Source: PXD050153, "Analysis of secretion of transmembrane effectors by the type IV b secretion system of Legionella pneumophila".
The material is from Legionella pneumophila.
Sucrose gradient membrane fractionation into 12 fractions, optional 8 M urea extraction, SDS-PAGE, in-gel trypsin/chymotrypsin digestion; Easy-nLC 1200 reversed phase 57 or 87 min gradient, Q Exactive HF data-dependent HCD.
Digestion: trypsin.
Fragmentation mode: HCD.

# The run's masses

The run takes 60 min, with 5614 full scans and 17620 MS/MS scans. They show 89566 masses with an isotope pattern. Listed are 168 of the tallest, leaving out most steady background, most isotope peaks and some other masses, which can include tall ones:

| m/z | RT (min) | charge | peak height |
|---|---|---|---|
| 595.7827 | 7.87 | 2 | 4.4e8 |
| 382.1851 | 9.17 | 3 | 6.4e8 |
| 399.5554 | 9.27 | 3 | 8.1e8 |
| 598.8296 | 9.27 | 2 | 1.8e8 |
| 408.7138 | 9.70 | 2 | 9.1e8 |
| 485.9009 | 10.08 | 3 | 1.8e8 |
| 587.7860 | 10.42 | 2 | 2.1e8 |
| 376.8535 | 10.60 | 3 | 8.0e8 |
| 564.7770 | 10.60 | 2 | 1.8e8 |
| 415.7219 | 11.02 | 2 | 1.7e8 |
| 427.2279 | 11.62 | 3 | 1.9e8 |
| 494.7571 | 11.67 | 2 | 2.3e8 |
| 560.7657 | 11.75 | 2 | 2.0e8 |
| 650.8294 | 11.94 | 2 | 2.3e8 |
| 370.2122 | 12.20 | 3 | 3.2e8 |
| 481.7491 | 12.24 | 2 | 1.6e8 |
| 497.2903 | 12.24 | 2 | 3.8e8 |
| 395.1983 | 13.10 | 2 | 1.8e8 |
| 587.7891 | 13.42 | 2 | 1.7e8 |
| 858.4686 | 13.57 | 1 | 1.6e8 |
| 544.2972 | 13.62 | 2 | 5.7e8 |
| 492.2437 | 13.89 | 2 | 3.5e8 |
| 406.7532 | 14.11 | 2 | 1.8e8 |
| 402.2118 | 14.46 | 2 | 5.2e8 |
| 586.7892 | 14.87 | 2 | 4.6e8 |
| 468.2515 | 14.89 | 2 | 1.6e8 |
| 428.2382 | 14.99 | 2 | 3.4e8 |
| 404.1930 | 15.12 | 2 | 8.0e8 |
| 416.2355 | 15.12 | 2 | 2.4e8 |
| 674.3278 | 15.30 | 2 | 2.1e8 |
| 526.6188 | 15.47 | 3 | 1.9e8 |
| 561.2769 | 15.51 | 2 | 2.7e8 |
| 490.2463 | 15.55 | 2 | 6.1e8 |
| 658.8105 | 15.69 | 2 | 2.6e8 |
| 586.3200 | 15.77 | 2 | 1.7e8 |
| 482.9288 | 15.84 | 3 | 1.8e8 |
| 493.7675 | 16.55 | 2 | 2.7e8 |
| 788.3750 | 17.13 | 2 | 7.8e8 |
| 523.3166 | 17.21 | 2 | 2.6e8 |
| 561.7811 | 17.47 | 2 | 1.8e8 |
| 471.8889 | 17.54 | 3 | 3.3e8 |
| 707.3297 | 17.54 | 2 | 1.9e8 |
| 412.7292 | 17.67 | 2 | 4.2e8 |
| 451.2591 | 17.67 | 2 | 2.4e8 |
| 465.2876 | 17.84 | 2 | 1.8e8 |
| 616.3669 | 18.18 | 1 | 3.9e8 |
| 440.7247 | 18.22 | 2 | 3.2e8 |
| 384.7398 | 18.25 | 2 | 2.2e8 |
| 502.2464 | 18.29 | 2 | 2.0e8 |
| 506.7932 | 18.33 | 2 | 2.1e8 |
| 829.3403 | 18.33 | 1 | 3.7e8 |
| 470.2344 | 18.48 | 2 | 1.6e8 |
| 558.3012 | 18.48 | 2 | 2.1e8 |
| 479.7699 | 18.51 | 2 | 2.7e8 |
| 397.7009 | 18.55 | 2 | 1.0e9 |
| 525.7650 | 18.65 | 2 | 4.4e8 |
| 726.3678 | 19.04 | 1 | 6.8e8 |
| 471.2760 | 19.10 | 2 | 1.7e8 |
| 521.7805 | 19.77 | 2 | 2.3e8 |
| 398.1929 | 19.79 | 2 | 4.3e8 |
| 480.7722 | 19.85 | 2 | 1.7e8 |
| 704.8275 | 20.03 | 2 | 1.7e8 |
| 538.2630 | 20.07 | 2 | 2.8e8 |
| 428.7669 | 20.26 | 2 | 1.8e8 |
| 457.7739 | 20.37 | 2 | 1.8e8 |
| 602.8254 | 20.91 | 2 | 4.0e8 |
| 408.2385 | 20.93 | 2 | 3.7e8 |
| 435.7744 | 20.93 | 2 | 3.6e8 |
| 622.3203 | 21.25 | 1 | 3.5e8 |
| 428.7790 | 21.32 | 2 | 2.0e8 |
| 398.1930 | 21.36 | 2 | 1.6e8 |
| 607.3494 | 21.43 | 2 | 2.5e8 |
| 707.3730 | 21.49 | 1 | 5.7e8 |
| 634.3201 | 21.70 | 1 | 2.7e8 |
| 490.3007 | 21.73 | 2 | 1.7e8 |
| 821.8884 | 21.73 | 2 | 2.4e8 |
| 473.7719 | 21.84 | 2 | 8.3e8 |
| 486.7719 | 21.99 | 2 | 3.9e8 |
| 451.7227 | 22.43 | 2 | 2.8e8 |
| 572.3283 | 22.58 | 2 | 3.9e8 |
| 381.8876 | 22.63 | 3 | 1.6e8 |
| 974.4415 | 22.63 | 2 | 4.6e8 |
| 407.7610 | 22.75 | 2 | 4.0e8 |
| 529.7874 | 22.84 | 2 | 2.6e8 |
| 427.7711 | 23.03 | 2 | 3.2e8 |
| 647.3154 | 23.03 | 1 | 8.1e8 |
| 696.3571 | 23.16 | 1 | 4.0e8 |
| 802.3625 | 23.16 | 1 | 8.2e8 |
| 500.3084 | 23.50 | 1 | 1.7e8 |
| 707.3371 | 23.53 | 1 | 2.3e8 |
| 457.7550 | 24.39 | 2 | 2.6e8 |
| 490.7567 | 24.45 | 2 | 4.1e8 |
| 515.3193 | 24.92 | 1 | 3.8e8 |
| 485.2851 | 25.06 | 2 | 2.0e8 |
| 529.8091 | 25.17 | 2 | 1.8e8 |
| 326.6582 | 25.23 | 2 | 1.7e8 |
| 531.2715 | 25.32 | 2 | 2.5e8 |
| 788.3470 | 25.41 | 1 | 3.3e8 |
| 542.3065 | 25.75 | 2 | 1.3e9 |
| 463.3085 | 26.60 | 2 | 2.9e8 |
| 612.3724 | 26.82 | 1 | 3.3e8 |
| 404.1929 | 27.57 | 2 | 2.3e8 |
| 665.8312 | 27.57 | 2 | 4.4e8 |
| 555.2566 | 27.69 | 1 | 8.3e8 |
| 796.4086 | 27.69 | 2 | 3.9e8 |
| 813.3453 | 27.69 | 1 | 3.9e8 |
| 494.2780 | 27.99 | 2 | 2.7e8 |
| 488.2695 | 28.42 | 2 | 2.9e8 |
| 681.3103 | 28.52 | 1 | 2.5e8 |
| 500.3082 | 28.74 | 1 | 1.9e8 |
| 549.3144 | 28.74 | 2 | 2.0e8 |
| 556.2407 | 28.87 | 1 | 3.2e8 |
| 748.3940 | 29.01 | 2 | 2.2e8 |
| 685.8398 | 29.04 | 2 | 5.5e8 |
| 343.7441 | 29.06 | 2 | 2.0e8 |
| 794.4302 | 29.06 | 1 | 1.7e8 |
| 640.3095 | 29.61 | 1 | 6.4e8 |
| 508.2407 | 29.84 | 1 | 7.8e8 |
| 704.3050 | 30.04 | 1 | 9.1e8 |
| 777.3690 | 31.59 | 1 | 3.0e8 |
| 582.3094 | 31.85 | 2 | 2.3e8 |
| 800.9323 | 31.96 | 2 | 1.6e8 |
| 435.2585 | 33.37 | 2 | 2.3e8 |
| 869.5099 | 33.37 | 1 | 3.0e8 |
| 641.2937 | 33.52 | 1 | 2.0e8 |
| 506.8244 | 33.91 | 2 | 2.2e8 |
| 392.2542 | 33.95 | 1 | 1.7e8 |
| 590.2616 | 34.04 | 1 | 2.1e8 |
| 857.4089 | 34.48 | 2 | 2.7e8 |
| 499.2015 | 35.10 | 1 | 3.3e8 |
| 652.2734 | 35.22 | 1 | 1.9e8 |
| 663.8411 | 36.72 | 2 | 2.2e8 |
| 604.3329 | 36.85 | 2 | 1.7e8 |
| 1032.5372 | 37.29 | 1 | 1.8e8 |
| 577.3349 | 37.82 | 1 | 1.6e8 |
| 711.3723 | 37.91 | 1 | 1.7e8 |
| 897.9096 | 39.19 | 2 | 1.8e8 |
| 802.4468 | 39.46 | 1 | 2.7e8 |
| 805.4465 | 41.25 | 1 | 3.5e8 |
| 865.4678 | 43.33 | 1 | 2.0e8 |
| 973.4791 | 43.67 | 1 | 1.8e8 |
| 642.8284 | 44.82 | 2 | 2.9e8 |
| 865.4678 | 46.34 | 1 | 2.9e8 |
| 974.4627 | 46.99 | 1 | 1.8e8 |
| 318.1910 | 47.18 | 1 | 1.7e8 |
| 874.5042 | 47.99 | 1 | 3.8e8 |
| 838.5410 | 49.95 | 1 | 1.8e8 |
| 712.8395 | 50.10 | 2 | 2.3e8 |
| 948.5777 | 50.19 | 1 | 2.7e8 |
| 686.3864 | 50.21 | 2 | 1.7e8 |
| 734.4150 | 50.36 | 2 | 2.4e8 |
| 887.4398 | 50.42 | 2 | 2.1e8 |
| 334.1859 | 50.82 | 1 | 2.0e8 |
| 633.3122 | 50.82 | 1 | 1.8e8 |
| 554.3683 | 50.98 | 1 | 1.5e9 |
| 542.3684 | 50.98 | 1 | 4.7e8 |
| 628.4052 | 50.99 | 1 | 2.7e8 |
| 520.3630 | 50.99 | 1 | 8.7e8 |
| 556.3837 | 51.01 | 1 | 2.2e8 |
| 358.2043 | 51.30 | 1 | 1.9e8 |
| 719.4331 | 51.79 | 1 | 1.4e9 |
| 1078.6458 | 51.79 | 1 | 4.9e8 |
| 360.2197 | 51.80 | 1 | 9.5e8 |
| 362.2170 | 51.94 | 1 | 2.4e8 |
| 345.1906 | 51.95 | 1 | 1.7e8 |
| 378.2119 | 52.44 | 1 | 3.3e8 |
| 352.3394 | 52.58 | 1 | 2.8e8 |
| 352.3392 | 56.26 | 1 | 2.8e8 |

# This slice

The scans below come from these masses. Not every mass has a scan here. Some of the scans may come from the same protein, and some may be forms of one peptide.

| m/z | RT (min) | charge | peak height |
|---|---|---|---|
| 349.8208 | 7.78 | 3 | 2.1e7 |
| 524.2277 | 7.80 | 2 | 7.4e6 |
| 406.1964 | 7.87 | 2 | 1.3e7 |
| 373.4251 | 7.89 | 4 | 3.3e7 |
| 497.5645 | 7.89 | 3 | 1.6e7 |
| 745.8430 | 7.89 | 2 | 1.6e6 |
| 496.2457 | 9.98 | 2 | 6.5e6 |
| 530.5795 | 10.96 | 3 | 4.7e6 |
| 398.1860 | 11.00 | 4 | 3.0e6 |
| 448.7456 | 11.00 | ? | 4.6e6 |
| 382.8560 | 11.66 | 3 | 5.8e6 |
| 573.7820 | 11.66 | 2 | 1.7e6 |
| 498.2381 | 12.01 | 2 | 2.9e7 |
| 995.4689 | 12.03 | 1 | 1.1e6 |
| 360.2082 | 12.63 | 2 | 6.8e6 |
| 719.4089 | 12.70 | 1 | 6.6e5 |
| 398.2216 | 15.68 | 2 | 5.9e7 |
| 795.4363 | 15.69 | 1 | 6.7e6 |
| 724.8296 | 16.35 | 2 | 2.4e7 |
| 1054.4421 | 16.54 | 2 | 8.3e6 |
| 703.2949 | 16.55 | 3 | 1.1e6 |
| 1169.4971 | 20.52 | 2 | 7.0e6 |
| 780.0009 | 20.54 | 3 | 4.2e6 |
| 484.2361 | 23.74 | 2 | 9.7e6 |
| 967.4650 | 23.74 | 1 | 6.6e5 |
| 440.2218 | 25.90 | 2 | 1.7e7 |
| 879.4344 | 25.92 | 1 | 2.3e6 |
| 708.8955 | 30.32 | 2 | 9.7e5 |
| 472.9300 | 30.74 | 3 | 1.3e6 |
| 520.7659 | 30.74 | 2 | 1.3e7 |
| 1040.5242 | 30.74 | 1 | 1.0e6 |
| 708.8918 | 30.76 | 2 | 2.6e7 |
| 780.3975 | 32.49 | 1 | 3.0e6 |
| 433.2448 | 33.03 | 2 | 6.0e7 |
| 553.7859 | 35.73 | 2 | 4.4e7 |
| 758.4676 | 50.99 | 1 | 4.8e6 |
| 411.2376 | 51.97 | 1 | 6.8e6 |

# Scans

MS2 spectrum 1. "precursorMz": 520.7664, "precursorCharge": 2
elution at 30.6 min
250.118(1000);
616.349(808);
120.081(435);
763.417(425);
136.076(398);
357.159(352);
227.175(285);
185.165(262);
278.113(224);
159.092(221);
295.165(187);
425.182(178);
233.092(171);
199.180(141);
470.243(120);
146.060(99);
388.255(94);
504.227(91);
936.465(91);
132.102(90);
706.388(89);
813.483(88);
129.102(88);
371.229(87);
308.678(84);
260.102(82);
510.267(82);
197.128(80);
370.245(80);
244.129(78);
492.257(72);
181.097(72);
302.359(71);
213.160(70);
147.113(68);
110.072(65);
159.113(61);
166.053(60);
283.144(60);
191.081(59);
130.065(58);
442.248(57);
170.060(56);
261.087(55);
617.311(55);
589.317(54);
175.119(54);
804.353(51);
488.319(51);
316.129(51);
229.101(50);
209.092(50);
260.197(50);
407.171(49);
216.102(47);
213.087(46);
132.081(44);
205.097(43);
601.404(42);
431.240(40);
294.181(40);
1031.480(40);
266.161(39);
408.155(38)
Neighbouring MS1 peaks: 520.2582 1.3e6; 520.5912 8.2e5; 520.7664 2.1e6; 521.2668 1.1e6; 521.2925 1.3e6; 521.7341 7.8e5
Annotated peaks: y1 +K = 147.113, y2 +I = 260.197, y3 +Q = 388.255, y5 +PM = 616.349, y5 2+ = 308.678, y6 +F = 763.417, b2 +NY = 278.113, b3 +F = 425.182, y1-H2O = 129.102, y3-H2O = 370.245, y3-NH3 = 371.229, b2-H2O = 260.102, b2-NH3 = 261.087, b3-H2O = 407.171, b3-NH3 = 408.155, b4-H2O = 504.227, a2 = 250.118, int. PM = 229.101, int. PMQ = 357.159, int. PMQI = 470.243, F immonium = 120.081, Y immonium = 136.076
Peptide: NYFPMQIK, high, 95%

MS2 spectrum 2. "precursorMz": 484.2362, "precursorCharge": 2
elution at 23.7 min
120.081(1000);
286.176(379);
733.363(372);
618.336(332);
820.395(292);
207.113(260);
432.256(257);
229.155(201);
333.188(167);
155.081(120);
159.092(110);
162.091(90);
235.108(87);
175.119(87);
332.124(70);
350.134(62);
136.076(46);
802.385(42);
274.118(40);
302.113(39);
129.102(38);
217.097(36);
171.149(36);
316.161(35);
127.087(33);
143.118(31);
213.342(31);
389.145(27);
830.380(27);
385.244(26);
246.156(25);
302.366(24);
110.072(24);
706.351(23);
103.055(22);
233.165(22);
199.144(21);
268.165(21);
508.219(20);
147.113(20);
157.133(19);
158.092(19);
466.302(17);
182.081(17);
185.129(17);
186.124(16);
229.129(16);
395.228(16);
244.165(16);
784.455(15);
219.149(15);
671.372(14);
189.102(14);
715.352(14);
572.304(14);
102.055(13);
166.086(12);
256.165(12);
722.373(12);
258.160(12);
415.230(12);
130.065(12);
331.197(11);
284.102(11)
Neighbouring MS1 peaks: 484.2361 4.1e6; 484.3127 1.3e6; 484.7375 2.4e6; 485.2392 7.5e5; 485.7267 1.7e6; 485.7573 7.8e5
Annotated peaks: y1 +R = 175.119, y2 +A = 246.156, y3 +S = 333.188, y4 +V = 432.256, y5 +W = 618.336, y6 +D = 733.363, y7 +S = 820.395, b2 +FS = 235.108, b3 +D = 350.134, y1-NH3 = 158.092, y2-NH3 = 229.129, y3-NH3 = 316.161, y4-NH3 = 415.230, y6-H2O = 715.352, y7-H2O = 802.385, b2-H2O = 217.097, b3-H2O = 332.124, a2 = 207.113, int. DW-CO = 274.118, int. DW = 302.113, int. SDW = 389.145, F immonium = 120.081, W immonium = 159.092
Peptide: FSDWVSAR, very high, 99%

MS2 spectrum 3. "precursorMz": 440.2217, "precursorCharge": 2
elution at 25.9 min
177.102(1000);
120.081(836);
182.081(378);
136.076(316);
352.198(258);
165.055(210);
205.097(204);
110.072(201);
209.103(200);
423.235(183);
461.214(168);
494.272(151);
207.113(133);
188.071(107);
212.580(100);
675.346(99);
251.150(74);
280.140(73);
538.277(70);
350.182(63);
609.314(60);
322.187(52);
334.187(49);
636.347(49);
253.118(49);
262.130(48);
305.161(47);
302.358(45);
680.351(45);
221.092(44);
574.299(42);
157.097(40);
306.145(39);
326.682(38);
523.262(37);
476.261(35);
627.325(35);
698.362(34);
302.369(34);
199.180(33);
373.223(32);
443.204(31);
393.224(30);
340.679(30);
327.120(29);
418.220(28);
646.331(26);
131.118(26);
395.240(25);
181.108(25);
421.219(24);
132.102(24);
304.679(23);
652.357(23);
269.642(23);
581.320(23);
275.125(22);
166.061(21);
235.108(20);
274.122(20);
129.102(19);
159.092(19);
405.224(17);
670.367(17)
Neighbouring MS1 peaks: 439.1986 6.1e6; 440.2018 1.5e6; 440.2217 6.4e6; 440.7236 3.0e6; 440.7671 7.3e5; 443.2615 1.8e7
Annotated peaks: y1 +Y = 182.081, y2 +A = 253.118, y4 +HA = 461.214, y5 +I = 574.299, y6 +T = 675.346, b2 +GF = 205.097, b3 +T = 306.145, b6 +IHA = 627.325, b7 +A = 698.362, y2-H2O = 235.108, y4-H2O = 443.204, b5-H2O = 538.277, b5-H2O 2+ = 269.642, b6-H2O = 609.314, b6-H2O 2+ = 305.161, b7-H2O = 680.351, b7-H2O 2+ = 340.679, a2 = 177.102, a7 = 670.367, int. HA-CO = 181.108, int. HA = 209.103, int. IH = 251.150, int. HAA = 280.140, int. IHA = 322.187, int. TIH-H2O = 334.187, int. TIH = 352.198, int. IHAA = 393.224, int. TIHA = 423.235, H immonium = 110.072, F immonium = 120.081, Y immonium = 136.076
Peptide: GFTIHAAY, very high, 98%

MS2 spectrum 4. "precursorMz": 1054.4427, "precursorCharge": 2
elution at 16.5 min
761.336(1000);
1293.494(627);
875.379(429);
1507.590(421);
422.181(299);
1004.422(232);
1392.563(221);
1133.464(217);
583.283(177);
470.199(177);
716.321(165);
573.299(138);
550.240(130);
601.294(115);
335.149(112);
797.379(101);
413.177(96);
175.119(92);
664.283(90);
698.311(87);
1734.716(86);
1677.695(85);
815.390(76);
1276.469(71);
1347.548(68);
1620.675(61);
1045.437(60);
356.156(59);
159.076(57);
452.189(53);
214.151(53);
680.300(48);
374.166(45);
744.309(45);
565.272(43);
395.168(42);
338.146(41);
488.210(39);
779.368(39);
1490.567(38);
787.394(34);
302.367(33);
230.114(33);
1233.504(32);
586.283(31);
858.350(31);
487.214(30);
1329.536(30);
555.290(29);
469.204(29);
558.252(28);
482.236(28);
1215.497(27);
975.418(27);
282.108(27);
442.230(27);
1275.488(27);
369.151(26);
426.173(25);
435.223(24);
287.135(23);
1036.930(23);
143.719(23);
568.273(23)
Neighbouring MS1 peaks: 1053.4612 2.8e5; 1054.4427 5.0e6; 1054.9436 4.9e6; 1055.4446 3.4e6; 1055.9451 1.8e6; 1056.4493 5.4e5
Annotated peaks: y1 +R = 175.119, y2 +C[Carbamidomethyl] = 335.149, y3 +S = 422.181, y4 +Q = 550.240, y5 +N = 664.283, y6 +P = 761.336, y7 +N = 875.379, y8 +E = 1004.422, y9 +E = 1133.464, y10 +C[Carbamidomethyl] = 1293.494, y11 +V = 1392.563, y12 +D = 1507.590, y13 +I = 1620.675, y14 +G = 1677.695, y15 +G = 1734.716, b2 +TG = 159.076, b3 +A = 230.114, b4 +G = 287.135, b5 +S = 374.166, b7 +GG = 488.210, b8 +I = 601.294, b9 +D = 716.321, b10 +V = 815.390, b11 +C[Carbamidomethyl] = 975.418, b13 +EE = 1233.504, b14 +N = 1347.548, y6-NH3 = 744.309, y7-NH3 = 858.350, y10-H2O = 1275.488, y10-NH3 = 1276.469, y12-NH3 = 1490.567, b5-H2O = 356.156, b6-H2O = 413.177, b7-H2O = 470.199, b8-H2O = 583.283, b9-H2O = 698.311, b10-H2O = 797.379, b13-H2O = 1215.497, b14-H2O = 1329.536, a8 = 573.299, a10 = 787.394, precursor-H2O 2+ = 1045.437
Peptide: TGAGSGGIDVC[Carbamidomethyl]EENPNQSC[Carbamidomethyl]R, very high, 99%

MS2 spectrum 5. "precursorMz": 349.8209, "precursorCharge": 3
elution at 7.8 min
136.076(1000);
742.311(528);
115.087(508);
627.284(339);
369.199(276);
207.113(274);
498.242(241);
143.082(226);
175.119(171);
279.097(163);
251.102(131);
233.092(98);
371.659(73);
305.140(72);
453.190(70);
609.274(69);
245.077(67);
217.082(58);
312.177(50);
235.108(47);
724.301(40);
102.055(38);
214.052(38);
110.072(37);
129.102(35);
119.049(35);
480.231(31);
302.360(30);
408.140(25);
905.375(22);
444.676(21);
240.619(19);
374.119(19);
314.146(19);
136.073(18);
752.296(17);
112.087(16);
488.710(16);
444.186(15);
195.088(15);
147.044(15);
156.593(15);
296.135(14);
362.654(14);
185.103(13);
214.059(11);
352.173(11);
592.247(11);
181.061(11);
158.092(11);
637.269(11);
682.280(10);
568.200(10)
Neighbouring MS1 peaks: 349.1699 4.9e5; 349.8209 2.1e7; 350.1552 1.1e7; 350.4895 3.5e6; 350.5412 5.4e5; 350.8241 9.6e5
Annotated peaks: y1 +R = 175.119, y2 +H = 312.177, y2 2+ = 156.593, y3 +G = 369.199, y3 2+ = 185.103, y4 +E = 498.242, y5 +E = 627.284, y5 2+ = 314.146, y6 +D = 742.311, y6 2+ = 371.659, y7 +Y = 905.375, y7 2+ = 453.190, y8 2+ +A = 488.710, b2 +AA = 143.082, y1-NH3 = 158.092, y3-NH3 = 352.173, y4-H2O = 480.231, y4-H2O 2+ = 240.619, y5-H2O = 609.274, y5-H2O 2+ = 305.140, y6-H2O = 724.301, y6-H2O 2+ = 362.654, y7-H2O 2+ = 444.186, y7-NH3 2+ = 444.676, a2 = 115.087, int. GH = 195.088, int. AY-CO = 207.113, int. DE-CO = 217.082, int. AY = 235.108, int. DE = 245.077, int. YD-CO = 251.102, int. YD = 279.097, int. DEE = 374.119, int. YDE = 408.140, E immonium = 102.055, H immonium = 110.072, R-NH3 immonium = 112.087, Y immonium = 136.076
Peptide: AAYDEEGHR, very high, 99%

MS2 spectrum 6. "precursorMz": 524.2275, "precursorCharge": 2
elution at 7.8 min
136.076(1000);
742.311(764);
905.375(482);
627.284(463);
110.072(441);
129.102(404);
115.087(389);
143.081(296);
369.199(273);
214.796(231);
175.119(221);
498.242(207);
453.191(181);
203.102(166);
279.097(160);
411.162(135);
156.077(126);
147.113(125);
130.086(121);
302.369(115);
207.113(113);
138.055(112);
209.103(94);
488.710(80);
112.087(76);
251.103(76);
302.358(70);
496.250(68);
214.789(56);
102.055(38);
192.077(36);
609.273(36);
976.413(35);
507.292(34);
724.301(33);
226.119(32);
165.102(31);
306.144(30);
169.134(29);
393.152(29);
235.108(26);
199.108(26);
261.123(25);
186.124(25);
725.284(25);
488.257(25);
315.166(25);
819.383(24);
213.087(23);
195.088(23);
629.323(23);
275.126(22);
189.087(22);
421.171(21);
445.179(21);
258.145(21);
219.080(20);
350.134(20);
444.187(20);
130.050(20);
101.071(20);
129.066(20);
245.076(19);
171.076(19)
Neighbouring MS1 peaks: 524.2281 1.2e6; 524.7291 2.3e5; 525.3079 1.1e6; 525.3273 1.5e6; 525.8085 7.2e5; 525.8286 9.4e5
The same neutral mass as scan 5, in a different charge state and at about the same time. Recurring here: that scan's y1, y3, y4, y5, y6, y7, y7 2+ and y8 2+.
Annotated peaks: y1 +R = 175.119, y3 +GH = 369.199, y4 +E = 498.242, y5 +E = 627.284, y6 +D = 742.311, y7 +Y = 905.375, y7 2+ = 453.191, y8 +A = 976.413, y8 2+ = 488.710, b2 +AA = 143.081, b3 +Y = 306.144, b4 +D = 421.171, y5-H2O = 609.273, y6-H2O = 724.301, y6-NH3 = 725.284, y7-H2O 2+ = 444.187, a2 = 115.087, int. GH = 195.088, int. AY-CO = 207.113, int. AY = 235.108, int. DE = 245.076, int. YD-CO = 251.103, int. YD = 279.097, int. AYD = 350.134, E immonium = 102.055, H immonium = 110.072, R-NH3 immonium = 112.087, Y immonium = 136.076
Peptide: AAYDEEGHR, very high, 99%

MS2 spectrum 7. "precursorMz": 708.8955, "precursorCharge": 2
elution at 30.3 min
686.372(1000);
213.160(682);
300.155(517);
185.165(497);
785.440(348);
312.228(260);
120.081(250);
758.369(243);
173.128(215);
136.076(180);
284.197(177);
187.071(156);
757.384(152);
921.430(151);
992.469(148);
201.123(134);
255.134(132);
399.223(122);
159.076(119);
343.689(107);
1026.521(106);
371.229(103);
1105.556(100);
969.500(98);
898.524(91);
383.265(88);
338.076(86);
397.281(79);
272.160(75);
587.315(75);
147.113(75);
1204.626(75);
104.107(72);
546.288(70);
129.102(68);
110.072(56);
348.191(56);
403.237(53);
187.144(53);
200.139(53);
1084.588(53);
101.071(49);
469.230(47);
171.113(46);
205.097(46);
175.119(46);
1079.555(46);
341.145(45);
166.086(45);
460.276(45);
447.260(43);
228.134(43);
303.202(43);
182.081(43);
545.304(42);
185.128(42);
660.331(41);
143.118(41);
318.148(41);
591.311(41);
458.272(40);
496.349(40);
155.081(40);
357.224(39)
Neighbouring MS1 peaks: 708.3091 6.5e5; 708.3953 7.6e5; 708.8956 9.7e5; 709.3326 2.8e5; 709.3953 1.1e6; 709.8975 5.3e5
Annotated peaks: y1 +K = 147.113, y3 +GV = 303.202, y5 +QN[Deamidated] = 546.288, y7 +PD = 758.369, y8 +Y = 921.430, y9 +A = 992.469, y10 +L = 1105.556, y11 +V = 1204.626, b2 +VI = 213.160, b3 +V = 312.228, b5 +LA = 496.349, y1-H2O = 129.102, a2 = 185.165, int. VLA = 284.197, int. PDQ = 341.145, int. LAY = 348.191, int. IVLA = 397.281, int. VLAY = 447.260, Q immonium = 101.071, Y immonium = 136.076
Peptide: VIVLAYPDQN[Deamidated]GVK, moderate, 65%; VIVLAYPDQ[Deamidated]NGVK, very low, 15%; none of these, very low, 20%
Positional isomers that this scan does not fully resolve.

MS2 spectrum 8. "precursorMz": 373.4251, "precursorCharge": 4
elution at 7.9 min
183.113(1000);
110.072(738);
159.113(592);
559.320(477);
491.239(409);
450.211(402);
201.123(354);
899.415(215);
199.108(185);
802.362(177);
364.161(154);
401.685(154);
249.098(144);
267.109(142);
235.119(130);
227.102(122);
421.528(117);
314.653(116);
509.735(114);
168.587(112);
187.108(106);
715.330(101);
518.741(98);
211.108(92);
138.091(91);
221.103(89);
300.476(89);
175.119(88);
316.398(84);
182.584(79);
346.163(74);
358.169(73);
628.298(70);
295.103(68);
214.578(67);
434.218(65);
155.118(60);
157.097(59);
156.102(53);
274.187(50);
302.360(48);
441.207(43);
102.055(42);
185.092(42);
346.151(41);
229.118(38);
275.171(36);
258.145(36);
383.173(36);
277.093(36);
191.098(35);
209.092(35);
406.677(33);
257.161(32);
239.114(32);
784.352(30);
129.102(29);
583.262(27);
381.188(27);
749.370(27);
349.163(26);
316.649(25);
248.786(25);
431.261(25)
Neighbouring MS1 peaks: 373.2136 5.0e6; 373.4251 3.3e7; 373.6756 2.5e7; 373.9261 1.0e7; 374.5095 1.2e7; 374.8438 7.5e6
Annotated peaks: y1 +R = 175.119, y2 +V = 274.187, y3 +C[Carbamidomethyl] = 434.218, y4 +G = 491.239, y5 +H = 628.298, y5 2+ = 314.653, y6 +S = 715.330, y6 2+ = 358.169, y6 3+ = 239.114, y7 +S = 802.362, y7 2+ = 401.685, y8 +P = 899.415, y8 2+ = 450.211, y8 3+ = 300.476, y9 2+ +H = 518.741, y9 3+ = 346.163, y10 2+ +E = 583.262, y11 3+ +P = 421.528, y11 4+ = 316.398, b2 +EV = 229.118, y2-NH3 = 257.161, y6-H2O 2+ = 349.163, y7-H2O = 784.352, y8-H2O 2+ = 441.207, y9-H2O 2+ = 509.735, b2-H2O = 211.108, a1 = 102.055, a2 = 201.123, int. PS-CO = 157.097, int. PS = 185.092, int. PE-CO = 199.108, int. PE-H2O = 209.092, int. PE = 227.102, int. HP = 235.119, int. EH-H2O = 249.098, int. EH = 267.109, int. PEH-H2O = 346.151, int. PEH = 364.161, H immonium = 110.072, y11 4+ M+1 = 316.649
Peptide: EVPEHPSSHGC[Carbamidomethyl]VR, very high, 99%

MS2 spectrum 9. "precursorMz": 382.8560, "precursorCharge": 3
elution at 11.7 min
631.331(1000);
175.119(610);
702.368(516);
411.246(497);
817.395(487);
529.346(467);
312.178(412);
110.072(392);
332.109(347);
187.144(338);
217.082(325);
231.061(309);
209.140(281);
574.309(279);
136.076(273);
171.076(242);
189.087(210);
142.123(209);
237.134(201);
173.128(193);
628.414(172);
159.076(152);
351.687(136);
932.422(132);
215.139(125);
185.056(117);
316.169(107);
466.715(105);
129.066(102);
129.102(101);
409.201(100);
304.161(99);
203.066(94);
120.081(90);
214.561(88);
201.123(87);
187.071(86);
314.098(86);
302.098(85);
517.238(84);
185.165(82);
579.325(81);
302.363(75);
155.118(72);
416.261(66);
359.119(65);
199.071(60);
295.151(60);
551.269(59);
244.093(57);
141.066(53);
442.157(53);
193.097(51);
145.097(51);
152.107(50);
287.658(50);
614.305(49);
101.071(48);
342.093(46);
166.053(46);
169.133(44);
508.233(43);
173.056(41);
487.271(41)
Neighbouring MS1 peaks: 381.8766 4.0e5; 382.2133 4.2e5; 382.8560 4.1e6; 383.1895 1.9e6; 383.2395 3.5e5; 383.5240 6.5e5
Annotated peaks: y1 +R = 175.119, y2 +H = 312.178, y3 +V = 411.246, y4 +Y = 574.309, y4 2+ = 287.658, y5 +G = 631.331, y5 2+ = 316.169, y6 +A = 702.368, y6 2+ = 351.687, y7 +D = 817.395, y7 2+ = 409.201, y8 +D = 932.422, y8 2+ = 466.715, y9 2+ +T = 517.238, b2 +IT = 215.139, y2-NH3 = 295.151, y5-NH3 = 614.305, y9-H2O 2+ = 508.233, a2 = 187.144, int. AG-CO = 101.071, int. AG = 129.066, int. DA-CO = 159.076, int. DA = 187.071, int. TD-CO = 189.087, int. TD-H2O = 199.071, int. DD-CO = 203.066, int. VH-CO = 209.140, int. TD = 217.082, int. DD = 231.061, int. VH = 237.134, int. DAG = 244.093, int. DDA = 302.098, int. TDD-H2O = 314.098, int. TDD = 332.109, int. DDAG = 359.119, H immonium = 110.072, Y immonium = 136.076
Peptide: ITDDAGYVHR, very high, 99%

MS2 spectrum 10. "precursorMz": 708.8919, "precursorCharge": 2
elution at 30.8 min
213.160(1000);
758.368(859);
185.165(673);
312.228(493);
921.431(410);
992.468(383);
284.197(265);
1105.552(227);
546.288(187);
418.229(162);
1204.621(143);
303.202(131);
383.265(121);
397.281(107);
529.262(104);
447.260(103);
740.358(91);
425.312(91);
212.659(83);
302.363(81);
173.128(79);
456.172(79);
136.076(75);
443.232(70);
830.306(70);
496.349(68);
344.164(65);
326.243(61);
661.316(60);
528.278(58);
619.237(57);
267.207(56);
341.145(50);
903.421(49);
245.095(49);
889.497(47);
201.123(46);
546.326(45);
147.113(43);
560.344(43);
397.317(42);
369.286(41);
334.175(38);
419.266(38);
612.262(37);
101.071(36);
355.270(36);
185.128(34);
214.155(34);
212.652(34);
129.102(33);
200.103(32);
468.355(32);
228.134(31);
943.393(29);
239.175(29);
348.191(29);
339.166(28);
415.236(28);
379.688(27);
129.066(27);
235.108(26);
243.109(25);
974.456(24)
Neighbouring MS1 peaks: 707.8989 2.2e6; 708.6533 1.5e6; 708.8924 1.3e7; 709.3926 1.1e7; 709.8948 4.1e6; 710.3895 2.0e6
Annotated peaks: y1 +K = 147.113, y3 +GV = 303.202, y4 +N[Deamidated] = 418.229, y5 +Q = 546.288, y6 +D = 661.316, y7 +P = 758.368, y7 2+ = 379.688, y8 +Y = 921.431, y9 +A = 992.468, y10 +L = 1105.552, y11 +V = 1204.621, b2 +VI = 213.160, b3 +V = 312.228, b4 +L = 425.312, b5 +A = 496.349, y1-H2O = 129.102, y5-NH3 = 529.262, y7-H2O = 740.358, y8-H2O = 903.421, y9-H2O = 974.456, a2 = 185.165, a4 = 397.317, a5 = 468.355, int. LA = 185.128, int. AY = 235.108, int. VLA = 284.197, int. IVL = 326.243, int. PDQ = 341.145, int. LAY = 348.191, int. IVLA = 397.281, int. VLAY = 447.260, int. PDQN[Deamidated] = 456.172, int. PDQN[Deamidated]GV = 612.262, Q immonium = 101.071, Y immonium = 136.076
Peptide: VIVLAYPDQN[Deamidated]GVK, very high, 99%

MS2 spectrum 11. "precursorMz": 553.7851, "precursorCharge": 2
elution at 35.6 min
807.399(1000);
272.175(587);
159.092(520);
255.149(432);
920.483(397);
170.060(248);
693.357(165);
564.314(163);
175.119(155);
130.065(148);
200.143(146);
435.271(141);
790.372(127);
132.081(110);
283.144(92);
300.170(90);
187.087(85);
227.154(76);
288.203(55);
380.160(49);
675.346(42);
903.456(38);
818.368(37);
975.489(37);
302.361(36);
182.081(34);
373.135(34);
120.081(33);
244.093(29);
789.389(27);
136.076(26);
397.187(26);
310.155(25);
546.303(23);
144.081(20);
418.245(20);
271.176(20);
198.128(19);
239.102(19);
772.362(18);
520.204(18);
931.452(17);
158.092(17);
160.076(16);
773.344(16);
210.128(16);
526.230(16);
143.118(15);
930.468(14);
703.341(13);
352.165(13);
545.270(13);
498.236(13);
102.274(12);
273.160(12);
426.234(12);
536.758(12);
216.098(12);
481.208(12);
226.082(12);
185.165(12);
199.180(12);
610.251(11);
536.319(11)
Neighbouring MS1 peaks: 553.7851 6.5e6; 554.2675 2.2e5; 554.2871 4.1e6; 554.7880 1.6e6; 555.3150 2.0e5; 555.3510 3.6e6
Annotated peaks: y1 +R = 175.119, y2 +L = 288.203, y3 +F = 435.271, y4 +E = 564.314, y5 +E = 693.357, y6 +N = 807.399, y7 +L = 920.483, b2 +WL = 300.170, y1-NH3 = 158.092, y2-NH3 = 271.176, y3-NH3 = 418.245, y4-H2O = 546.303, y5-H2O = 675.346, y6-H2O = 789.389, y6-NH3 = 790.372, y7-NH3 = 903.456, b3-NH3 = 397.187, b4-NH3 = 526.230, a2 = 272.175, precursor-NH3 2+ = 545.270, int. NE-CO = 216.098, int. NE-H2O = 226.082, int. NE = 244.093, int. NEE = 373.135, int. NEEF = 520.204, F immonium = 120.081, W immonium = 159.092
Peptide: WLNEEFLR, very high, 99%

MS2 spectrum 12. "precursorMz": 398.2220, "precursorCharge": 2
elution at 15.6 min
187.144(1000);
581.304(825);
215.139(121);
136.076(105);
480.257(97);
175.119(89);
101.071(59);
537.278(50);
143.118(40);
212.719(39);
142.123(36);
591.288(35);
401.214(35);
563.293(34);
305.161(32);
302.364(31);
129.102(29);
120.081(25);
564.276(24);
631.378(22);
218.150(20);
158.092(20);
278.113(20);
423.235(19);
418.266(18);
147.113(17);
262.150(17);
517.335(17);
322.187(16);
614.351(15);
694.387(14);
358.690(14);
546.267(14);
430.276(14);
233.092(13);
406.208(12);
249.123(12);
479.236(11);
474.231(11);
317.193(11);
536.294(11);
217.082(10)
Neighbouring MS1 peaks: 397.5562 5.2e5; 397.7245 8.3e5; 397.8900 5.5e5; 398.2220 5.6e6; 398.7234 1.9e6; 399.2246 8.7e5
Annotated peaks: y1 +R = 175.119, y2 +F = 322.187, y3 +T = 423.235, y4 +G = 480.257, y5 +T = 581.304, y6 +I = 694.387, b2 +TI = 215.139, y1-NH3 = 158.092, y2-NH3 = 305.161, y3-NH3 = 406.208, y5-H2O = 563.293, y5-NH3 = 564.276, a2 = 187.144, int. TF = 249.123, F immonium = 120.081
Peptide: TITGTFR, very high, 99%

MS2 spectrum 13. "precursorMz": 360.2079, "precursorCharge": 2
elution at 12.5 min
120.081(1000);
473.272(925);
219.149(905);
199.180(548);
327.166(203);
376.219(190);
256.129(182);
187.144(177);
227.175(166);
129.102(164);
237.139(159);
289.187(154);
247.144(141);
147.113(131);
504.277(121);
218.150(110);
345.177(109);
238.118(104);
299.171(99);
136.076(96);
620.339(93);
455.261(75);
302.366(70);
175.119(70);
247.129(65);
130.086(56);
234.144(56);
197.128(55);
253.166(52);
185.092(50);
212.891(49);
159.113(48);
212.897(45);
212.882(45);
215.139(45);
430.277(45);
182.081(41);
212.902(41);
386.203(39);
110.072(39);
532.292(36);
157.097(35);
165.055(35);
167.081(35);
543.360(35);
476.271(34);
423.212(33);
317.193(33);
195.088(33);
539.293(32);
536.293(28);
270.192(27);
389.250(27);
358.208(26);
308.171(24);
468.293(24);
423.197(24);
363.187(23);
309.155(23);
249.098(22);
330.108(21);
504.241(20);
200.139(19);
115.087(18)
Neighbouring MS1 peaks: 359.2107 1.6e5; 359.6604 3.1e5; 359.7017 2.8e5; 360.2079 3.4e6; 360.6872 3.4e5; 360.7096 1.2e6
Annotated peaks: y1 +K = 147.113, y2 +A = 218.150, y3 +A = 289.187, y4 +S = 376.219, y5 +P = 473.272, y5 2+ = 237.139, y6 +F = 620.339, b2 +VF = 247.144, y1-H2O = 129.102, y1-NH3 = 130.086, y2-H2O = 200.139, y4-H2O = 358.208, y5-H2O = 455.261, a2 = 219.149, int. PS-CO = 157.097, int. PS-H2O = 167.081, int. PS = 185.092, int. PSA-H2O = 238.118, int. PSA = 256.129, int. PSAA = 327.166, F immonium = 120.081
Peptide: VFPSAAK, very high, 99%

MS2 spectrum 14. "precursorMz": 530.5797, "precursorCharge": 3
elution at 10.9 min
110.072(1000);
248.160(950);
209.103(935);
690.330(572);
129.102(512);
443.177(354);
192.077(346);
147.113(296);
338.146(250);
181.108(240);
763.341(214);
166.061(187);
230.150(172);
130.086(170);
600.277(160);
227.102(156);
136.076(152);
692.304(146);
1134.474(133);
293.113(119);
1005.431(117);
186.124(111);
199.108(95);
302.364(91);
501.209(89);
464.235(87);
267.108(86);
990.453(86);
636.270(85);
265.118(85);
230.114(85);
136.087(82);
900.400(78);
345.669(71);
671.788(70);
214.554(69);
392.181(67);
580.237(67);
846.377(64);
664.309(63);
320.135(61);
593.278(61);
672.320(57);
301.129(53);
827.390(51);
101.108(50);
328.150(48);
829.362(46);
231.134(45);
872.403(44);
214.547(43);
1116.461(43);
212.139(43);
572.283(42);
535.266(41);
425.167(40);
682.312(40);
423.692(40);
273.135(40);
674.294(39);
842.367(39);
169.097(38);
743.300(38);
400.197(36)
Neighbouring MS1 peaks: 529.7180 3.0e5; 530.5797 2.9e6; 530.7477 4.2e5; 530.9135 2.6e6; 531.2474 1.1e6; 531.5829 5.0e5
Annotated peaks: y1 +K = 147.113, y2 +T = 248.160, y4 +TD = 464.235, y5 +E = 593.278, y6 +P = 690.330, y6 2+ = 345.669, y7 +H = 827.390, y8 +Y = 990.453, b2 +AH = 209.103, b3 +E = 338.146, b4 +Y = 501.209, b5 +V = 600.277, b6 +Y = 763.341, b7 +H = 900.400, b11 2+ = 671.788, y1-H2O = 129.102, y1-NH3 = 130.086, y2-H2O = 230.150, y2-NH3 = 231.134, y6-H2O = 672.320, y11-H2O 2+ = 682.312, b3-H2O = 320.135, a2 = 181.108, a5 = 572.283, a7 = 872.403, int. PE-CO = 199.108, int. PE = 227.102, int. EY-CO = 265.118, int. HE = 267.108, int. YH-CO = 273.135, int. EY = 293.113, int. YH = 301.129, int. PET = 328.150, int. EYV = 392.181, int. VYH = 400.197, int. PETD = 443.177, K immonium = 101.108, H immonium = 110.072, Y immonium = 136.076
Peptide: AHEYVYHPETDTK, very high, 99%

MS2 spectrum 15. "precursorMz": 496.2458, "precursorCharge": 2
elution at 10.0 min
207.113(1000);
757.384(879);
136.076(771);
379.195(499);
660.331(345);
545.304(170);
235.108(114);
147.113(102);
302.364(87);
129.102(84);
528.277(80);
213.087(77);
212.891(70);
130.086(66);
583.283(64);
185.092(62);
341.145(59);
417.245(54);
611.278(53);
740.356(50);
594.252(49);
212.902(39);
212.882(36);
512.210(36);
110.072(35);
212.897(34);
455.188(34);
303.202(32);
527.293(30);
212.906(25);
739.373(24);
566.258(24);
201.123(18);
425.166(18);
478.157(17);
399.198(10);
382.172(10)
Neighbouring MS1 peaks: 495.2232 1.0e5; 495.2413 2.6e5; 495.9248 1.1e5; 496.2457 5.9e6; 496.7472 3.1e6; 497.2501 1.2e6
Annotated peaks: y1 +K = 147.113, y3 +GV = 303.202, y4 +N = 417.245, y5 +Q = 545.304, y6 +D = 660.331, y7 +P = 757.384, y7 2+ = 379.195, b2 +AY = 235.108, y1-H2O = 129.102, y1-NH3 = 130.086, y5-NH3 = 528.277, y7-H2O = 739.373, y7-NH3 = 740.356, a2 = 207.113, int. PD-CO = 185.092, int. PD = 213.087, int. PDQ = 341.145, int. QNGV = 399.198, int. PDQN = 455.188, int. PDQNG = 512.210, int. PDQNGV = 611.278, Y immonium = 136.076
Peptide: AYPDQNGVK, very high, 99%

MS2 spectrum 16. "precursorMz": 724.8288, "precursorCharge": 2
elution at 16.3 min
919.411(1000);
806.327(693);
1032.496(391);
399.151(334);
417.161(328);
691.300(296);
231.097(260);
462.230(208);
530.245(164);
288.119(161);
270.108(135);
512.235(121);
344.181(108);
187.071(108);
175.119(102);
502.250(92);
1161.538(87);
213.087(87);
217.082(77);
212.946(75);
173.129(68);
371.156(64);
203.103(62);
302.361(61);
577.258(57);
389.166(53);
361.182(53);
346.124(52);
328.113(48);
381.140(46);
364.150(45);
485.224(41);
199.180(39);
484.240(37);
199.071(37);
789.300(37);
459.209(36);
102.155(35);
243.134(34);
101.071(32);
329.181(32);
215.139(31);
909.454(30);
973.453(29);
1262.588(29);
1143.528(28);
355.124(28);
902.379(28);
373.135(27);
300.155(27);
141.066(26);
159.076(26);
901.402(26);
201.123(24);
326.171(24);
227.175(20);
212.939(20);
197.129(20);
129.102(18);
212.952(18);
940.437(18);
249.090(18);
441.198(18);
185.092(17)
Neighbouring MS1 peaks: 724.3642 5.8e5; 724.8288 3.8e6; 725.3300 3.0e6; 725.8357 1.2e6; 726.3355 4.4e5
Annotated peaks: y1 +R = 175.119, y3 +GE = 361.182, y4 +T = 462.230, y5 +D = 577.258, y6 +N = 691.300, y7 +D = 806.327, y8 +I = 919.411, y9 +I = 1032.496, y10 +E = 1161.538, y11 +T = 1262.588, b2 +AD = 187.071, b3 +T = 288.119, b4 +E = 417.161, b5 +I = 530.245, y7-NH3 = 789.300, y8-H2O = 901.402, y8-NH3 = 902.379, y10-H2O = 1143.528, b3-H2O = 270.108, b4-H2O = 399.151, b5-H2O = 512.235, a2 = 159.076, a4 = 389.166, a5 = 502.250, int. DT-H2O = 199.071, int. II-CO = 199.180, int. TE-CO = 203.103, int. TE-H2O = 213.087, int. EI-CO = 215.139, int. DT = 217.082, int. II = 227.175, int. TE = 231.097, int. EI = 243.134, int. TEI-H2O = 326.171, int. DTE-H2O = 328.113, int. TEI = 344.181, int. DTE = 346.124, int. DTEI = 459.209
Peptide: ADTEIIDNDTGER, very high, 99%

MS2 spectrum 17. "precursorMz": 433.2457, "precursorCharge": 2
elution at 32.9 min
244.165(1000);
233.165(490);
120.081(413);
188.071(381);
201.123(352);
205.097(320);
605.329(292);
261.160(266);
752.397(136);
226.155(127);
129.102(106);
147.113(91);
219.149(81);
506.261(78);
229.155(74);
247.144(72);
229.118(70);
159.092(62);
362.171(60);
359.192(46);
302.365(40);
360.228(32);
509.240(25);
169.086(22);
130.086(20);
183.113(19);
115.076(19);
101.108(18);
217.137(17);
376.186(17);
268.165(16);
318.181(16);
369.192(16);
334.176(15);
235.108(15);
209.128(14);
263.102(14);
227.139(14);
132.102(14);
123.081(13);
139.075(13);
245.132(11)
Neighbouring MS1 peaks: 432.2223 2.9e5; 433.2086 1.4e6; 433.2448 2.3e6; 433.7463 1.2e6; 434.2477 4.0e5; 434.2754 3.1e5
Annotated peaks: y1 +K = 147.113, y2 +P = 244.165, y3 +D = 359.192, y4 +F = 506.261, y5 +V = 605.329, y6 +F = 752.397, b2 +LF = 261.160, b3 +V = 360.228, y1-H2O = 129.102, y1-NH3 = 130.086, y2-H2O = 226.155, y2-NH3 = 227.139, a2 = 233.165, int. FV-CO = 219.149, int. FD-CO = 235.108, int. FV = 247.144, int. FD = 263.102, int. VFD = 362.171, int. FVFD = 509.240, K immonium = 101.108, F immonium = 120.081
Peptide: LFVFDPK, very high, 99%

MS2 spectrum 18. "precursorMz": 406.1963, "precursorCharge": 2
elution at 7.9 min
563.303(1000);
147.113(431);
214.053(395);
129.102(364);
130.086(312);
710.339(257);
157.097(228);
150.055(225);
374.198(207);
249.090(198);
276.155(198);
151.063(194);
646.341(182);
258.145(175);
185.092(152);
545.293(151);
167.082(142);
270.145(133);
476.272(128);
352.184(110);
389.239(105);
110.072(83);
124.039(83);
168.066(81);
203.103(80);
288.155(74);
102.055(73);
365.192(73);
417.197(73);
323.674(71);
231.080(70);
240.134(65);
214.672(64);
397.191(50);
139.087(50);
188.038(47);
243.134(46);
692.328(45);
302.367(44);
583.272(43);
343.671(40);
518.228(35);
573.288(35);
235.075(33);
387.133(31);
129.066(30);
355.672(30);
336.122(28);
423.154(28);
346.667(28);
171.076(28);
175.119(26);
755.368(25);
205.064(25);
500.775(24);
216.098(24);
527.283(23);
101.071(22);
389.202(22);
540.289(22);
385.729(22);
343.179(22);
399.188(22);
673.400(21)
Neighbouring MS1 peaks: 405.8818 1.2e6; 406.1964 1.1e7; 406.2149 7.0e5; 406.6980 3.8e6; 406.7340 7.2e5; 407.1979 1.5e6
Annotated peaks: y1 +K = 147.113, y2 +E = 276.155, y3 +L = 389.239, y4 +S = 476.272, y5 +S = 563.303, y6 +M[Oxidation] = 710.339, y6 2+ = 355.672, b2 +TM[Oxidation] = 249.090, b3 +S = 336.122, b4 +S = 423.154, y1-H2O = 129.102, y1-NH3 = 130.086, y2-H2O = 258.145, y5-H2O = 545.293, y6-CH4SO = 646.341, y6-H2O = 692.328, y6-CH4SO 2+ = 323.674, y6-H2O 2+ = 346.667, b2-CH4SO = 185.092, b2-H2O = 231.080, b5-H2O = 518.228, precursor-CH4SO 2+ = 374.198, precursor-H2O 2+ = 397.191, int. M[Oxidation]S = 235.075, int. LE = 243.134, int. SSL-H2O = 270.145, int. SSL = 288.155, int. SSLE = 417.197, E immonium = 102.055
Peptide: TM[Oxidation]SSLEK, very high, 99%

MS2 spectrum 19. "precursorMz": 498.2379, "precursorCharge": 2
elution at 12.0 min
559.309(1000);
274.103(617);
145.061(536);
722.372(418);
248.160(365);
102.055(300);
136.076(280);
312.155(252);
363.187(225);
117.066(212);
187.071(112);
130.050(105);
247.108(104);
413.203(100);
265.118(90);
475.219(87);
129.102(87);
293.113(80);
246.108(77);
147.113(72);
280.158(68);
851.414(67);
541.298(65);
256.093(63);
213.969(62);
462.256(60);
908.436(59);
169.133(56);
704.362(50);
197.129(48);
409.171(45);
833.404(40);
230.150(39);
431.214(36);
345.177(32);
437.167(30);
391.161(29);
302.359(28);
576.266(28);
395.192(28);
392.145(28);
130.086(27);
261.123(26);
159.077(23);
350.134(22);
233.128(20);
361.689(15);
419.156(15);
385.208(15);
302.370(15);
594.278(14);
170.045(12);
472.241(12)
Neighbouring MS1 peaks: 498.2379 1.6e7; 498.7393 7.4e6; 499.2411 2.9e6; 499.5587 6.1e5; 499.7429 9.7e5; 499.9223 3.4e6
Annotated peaks: y1 +K = 147.113, y2 +T = 248.160, y3 +D = 363.187, y4 +V = 462.256, y5 +P = 559.309, y5 2+ = 280.158, y6 +Y = 722.372, y6 2+ = 361.689, y7 +E = 851.414, y8 +G = 908.436, b2 +SG = 145.061, b3 +E = 274.103, b4 +Y = 437.167, y1-H2O = 129.102, y1-NH3 = 130.086, y2-H2O = 230.150, y3-H2O = 345.177, y5-H2O = 541.298, y6-H2O = 704.362, y7-H2O = 833.404, b3-H2O = 256.093, b4-H2O = 419.156, a2 = 117.066, a3 = 246.108, a4 = 409.171, int. GE-CO = 159.077, int. PV-CO = 169.133, int. GE = 187.071, int. PV = 197.129, int. YP-CO = 233.128, int. YP = 261.123, int. EY-CO = 265.118, int. EY = 293.113, int. PVD = 312.155, int. GEY = 350.134, int. PVDT = 413.203, int. YPVD = 475.219, E immonium = 102.055, Y immonium = 136.076
Peptide: SGEYPVDTK, very high, 99%

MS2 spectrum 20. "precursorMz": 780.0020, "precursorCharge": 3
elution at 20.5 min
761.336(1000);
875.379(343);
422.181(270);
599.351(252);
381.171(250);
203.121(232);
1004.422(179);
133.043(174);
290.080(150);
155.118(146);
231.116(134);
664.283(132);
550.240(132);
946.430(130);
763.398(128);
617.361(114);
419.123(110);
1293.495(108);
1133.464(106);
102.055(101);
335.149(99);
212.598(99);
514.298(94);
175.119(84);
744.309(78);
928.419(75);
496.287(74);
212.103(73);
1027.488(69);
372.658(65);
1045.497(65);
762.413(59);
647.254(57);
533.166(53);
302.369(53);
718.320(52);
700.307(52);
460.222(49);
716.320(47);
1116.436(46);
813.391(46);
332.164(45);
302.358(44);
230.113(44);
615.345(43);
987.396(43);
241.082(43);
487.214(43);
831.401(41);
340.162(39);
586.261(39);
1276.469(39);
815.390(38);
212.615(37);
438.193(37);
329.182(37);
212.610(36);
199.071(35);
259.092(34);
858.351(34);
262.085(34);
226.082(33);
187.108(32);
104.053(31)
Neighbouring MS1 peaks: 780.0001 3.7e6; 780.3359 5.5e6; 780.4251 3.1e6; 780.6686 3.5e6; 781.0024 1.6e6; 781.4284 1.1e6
Compared with scan 4, the neutral mass is about 230.11 Da heavier. Shared peaks include scan 4's y3, y4, y5, y6, y7, y8, y9 and y10. Shifted by that mass: scan 4's b3 to 460.222 (b5 here), b7 to 718.320 (b9 here), b8 to 831.401 (b10 here), b9 to 946.430 (b11 here), b10 to 1045.497 (b12 here).
Annotated peaks: y1 +R = 175.119, y2 +C[Carbamidomethyl] = 335.149, y3 +S = 422.181, y4 +Q = 550.240, y5 +N = 664.283, y6 +P = 761.336, y6 2+ = 381.171, y7 +N = 875.379, y7 2+ = 438.193, y8 +E = 1004.422, y9 +E = 1133.464, y10 +C[Carbamidomethyl] = 1293.495, y10 2+ = 647.254, b2 +VM = 231.116, b3 +T = 332.164, b5 +GA = 460.222, b9 = 718.320, b10 +I = 831.401, b11 +D = 946.430, b12 +V = 1045.497, y6-NH3 = 744.309, y6-NH3 2+ = 372.658, y7-NH3 = 858.351, y8-NH3 = 987.396, y9-NH3 = 1116.436, y10-NH3 = 1276.469, b7-H2O = 586.261, b9-H2O = 700.307, b10-H2O = 813.391, b11-H2O = 928.419, b12-H2O = 1027.488, a2 = 203.121, int. NP = 212.103, int. TGA = 230.113, int. EE-H2O = 241.082, int. EE = 259.092, int. C[Carbamidomethyl]E-CO = 262.085, int. C[Carbamidomethyl]E = 290.080, int. PNQ = 340.162, int. C[Carbamidomethyl]EE = 419.123, int. C[Carbamidomethyl]EEN = 533.166, E immonium = 102.055, M immonium = 104.053, C(cam) immonium = 133.043
Peptide: VMTGAGSGGIDVC[Carbamidomethyl]EENPNQSC[Carbamidomethyl]R, very high, 99%

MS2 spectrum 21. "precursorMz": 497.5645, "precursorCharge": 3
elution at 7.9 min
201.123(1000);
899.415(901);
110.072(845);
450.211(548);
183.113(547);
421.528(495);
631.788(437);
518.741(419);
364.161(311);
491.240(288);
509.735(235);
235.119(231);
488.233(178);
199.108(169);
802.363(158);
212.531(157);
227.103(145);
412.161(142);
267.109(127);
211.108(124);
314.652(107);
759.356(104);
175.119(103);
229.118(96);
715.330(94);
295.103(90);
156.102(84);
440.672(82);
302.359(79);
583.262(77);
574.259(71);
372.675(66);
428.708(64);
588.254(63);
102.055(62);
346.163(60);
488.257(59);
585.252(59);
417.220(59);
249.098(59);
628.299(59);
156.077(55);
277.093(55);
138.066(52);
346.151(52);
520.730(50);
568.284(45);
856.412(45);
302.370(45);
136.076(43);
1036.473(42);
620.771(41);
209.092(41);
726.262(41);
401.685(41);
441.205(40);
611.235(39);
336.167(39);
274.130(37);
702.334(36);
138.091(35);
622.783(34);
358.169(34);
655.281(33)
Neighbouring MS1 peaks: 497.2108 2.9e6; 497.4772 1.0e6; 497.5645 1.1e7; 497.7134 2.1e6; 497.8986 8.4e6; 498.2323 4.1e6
The same neutral mass as scan 8, in a different charge state and at about the same time. Shared peaks include scan 8's y6 2+, y7, y7 2+, y8, y8 2+, y9 2+, y10 2+ and y11 3+.
Annotated peaks: y1 +R = 175.119, y4 +GC[Carbamidomethyl]V = 491.240, y5 +H = 628.299, y5 2+ = 314.652, y6 +S = 715.330, y6 2+ = 358.169, y7 +S = 802.363, y7 2+ = 401.685, y8 +P = 899.415, y8 2+ = 450.211, y9 +H = 1036.473, y9 2+ = 518.741, y10 2+ +E = 583.262, y11 2+ +P = 631.788, y11 3+ = 421.528, b2 +EV = 229.118, y8-H2O 2+ = 441.205, y9-H2O 2+ = 509.735, y11-H2O 2+ = 622.783, b2-H2O = 211.108, b5-H2O = 574.259, a1 = 102.055, a2 = 201.123, int. PE-CO = 199.108, int. PE-H2O = 209.092, int. PE = 227.103, int. HP = 235.119, int. EH-H2O = 249.098, int. EH = 267.109, int. PEH-H2O = 346.151, int. PEH = 364.161, H immonium = 110.072
Peptide: EVPEHPSSHGC[Carbamidomethyl]VR, very high, 99%

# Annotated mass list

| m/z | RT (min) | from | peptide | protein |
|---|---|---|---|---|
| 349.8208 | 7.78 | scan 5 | AAYDEEGHR | Enhanced entry protein EnhA (A0A0C9NYS4) |
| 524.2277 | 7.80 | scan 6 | AAYDEEGHR | Enhanced entry protein EnhA (A0A0C9NYS4) |
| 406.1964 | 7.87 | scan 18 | TM[Oxidation]SSLEK | Enhanced entry protein EnhA (A0A0C9NYS4) |
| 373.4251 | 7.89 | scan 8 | EVPEHPSSHGC[Carbamidomethyl]VR | Enhanced entry protein EnhA (A0A0C9NYS4) |
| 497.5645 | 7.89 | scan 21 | EVPEHPSSHGC[Carbamidomethyl]VR | Enhanced entry protein EnhA (A0A0C9NYS4) |
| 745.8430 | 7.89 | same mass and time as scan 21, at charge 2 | EVPEHPSSHGC[Carbamidomethyl]VR | Enhanced entry protein EnhA (A0A0C9NYS4) |
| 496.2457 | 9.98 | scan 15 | AYPDQNGVK | Enhanced entry protein EnhA (A0A0C9NYS4) |
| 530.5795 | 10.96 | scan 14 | AHEYVYHPETDTK | pla |
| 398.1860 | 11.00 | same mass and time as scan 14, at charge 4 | AHEYVYHPETDTK | pla |
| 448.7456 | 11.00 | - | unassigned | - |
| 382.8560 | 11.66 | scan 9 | ITDDAGYVHR | Enhanced entry protein EnhA (A0A0C9NYS4) |
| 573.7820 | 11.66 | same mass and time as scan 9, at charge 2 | ITDDAGYVHR | Enhanced entry protein EnhA (A0A0C9NYS4) |
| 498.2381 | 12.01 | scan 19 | SGEYPVDTK | Enhanced entry protein EnhA (A0A0C9NYS4) |
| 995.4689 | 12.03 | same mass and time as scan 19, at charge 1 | SGEYPVDTK | Enhanced entry protein EnhA (A0A0C9NYS4) |
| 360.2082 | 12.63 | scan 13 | VFPSAAK | Enhanced entry protein EnhA (A0A0C9NYS4) |
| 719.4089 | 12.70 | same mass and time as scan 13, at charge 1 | VFPSAAK | Enhanced entry protein EnhA (A0A0C9NYS4) |
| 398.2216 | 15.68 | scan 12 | TITGTFR | Enhanced entry protein EnhA (A0A0C9NYS4) |
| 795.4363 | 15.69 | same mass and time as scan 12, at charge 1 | TITGTFR | Enhanced entry protein EnhA (A0A0C9NYS4) |
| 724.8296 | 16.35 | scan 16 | ADTEIIDNDTGER | pla |
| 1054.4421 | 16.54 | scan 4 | TGAGSGGIDVC[Carbamidomethyl]EENPNQSC[Carbamidomethyl]R | Enhanced entry protein EnhA (A0A0C9NYS4) |
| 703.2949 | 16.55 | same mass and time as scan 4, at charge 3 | TGAGSGGIDVC[Carbamidomethyl]EENPNQSC[Carbamidomethyl]R | Enhanced entry protein EnhA (A0A0C9NYS4) |
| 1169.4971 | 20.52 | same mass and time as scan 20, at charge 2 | VMTGAGSGGIDVC[Carbamidomethyl]EENPNQSC[Carbamidomethyl]R | Enhanced entry protein EnhA (A0A0C9NYS4) |
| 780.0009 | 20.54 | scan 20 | VMTGAGSGGIDVC[Carbamidomethyl]EENPNQSC[Carbamidomethyl]R | Enhanced entry protein EnhA (A0A0C9NYS4) |
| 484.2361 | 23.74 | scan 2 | FSDWVSAR | pla |
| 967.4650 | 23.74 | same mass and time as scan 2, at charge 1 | FSDWVSAR | pla |
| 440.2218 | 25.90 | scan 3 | GFTIHAAY | Enhanced entry protein EnhA (A0A0C9NYS4) |
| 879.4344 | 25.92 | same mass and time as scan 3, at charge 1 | GFTIHAAY | Enhanced entry protein EnhA (A0A0C9NYS4) |
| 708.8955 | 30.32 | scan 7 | VIVLAYPDQN[Deamidated]GVK (uncertain) | Enhanced entry protein EnhA (A0A0C9NYS4), if the peptide is right |
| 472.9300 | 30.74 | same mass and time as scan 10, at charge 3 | VIVLAYPDQN[Deamidated]GVK | Enhanced entry protein EnhA (A0A0C9NYS4) |
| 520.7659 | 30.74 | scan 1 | NYFPMQIK | Enhanced entry protein EnhA (A0A0C9NYS4) |
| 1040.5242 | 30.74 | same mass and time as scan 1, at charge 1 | NYFPMQIK | Enhanced entry protein EnhA (A0A0C9NYS4) |
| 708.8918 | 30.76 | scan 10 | VIVLAYPDQN[Deamidated]GVK | Enhanced entry protein EnhA (A0A0C9NYS4) |
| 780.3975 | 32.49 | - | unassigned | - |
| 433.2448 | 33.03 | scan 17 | LFVFDPK | Enhanced entry protein EnhA (A0A0C9NYS4) |
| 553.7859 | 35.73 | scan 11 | WLNEEFLR | Enhanced entry protein EnhA (A0A0C9NYS4) |
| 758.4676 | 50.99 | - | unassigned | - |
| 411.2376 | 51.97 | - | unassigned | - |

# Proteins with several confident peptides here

- Scans 1, 3, 4, 5, 6, 8, 9, 10, 11, 12, 13, 15, 17, 18, 19, 20 and 21: 15 peptides of Enhanced entry protein EnhA (C3928_04245, A0A0C9NYS4). These scans cover residues 27-36, 48-55, 61-67, 72-109, 120-128, 142-177 and 182-201 of its 203 residues. Scan 7 may belong here too.
- Scans 2, 14 and 16: 3 peptides of Omptin family outer membrane protease Leo (pla, A0A378K6K9). These scans cover residues 44-56, 213-220 and 272-284 of its 308 residues.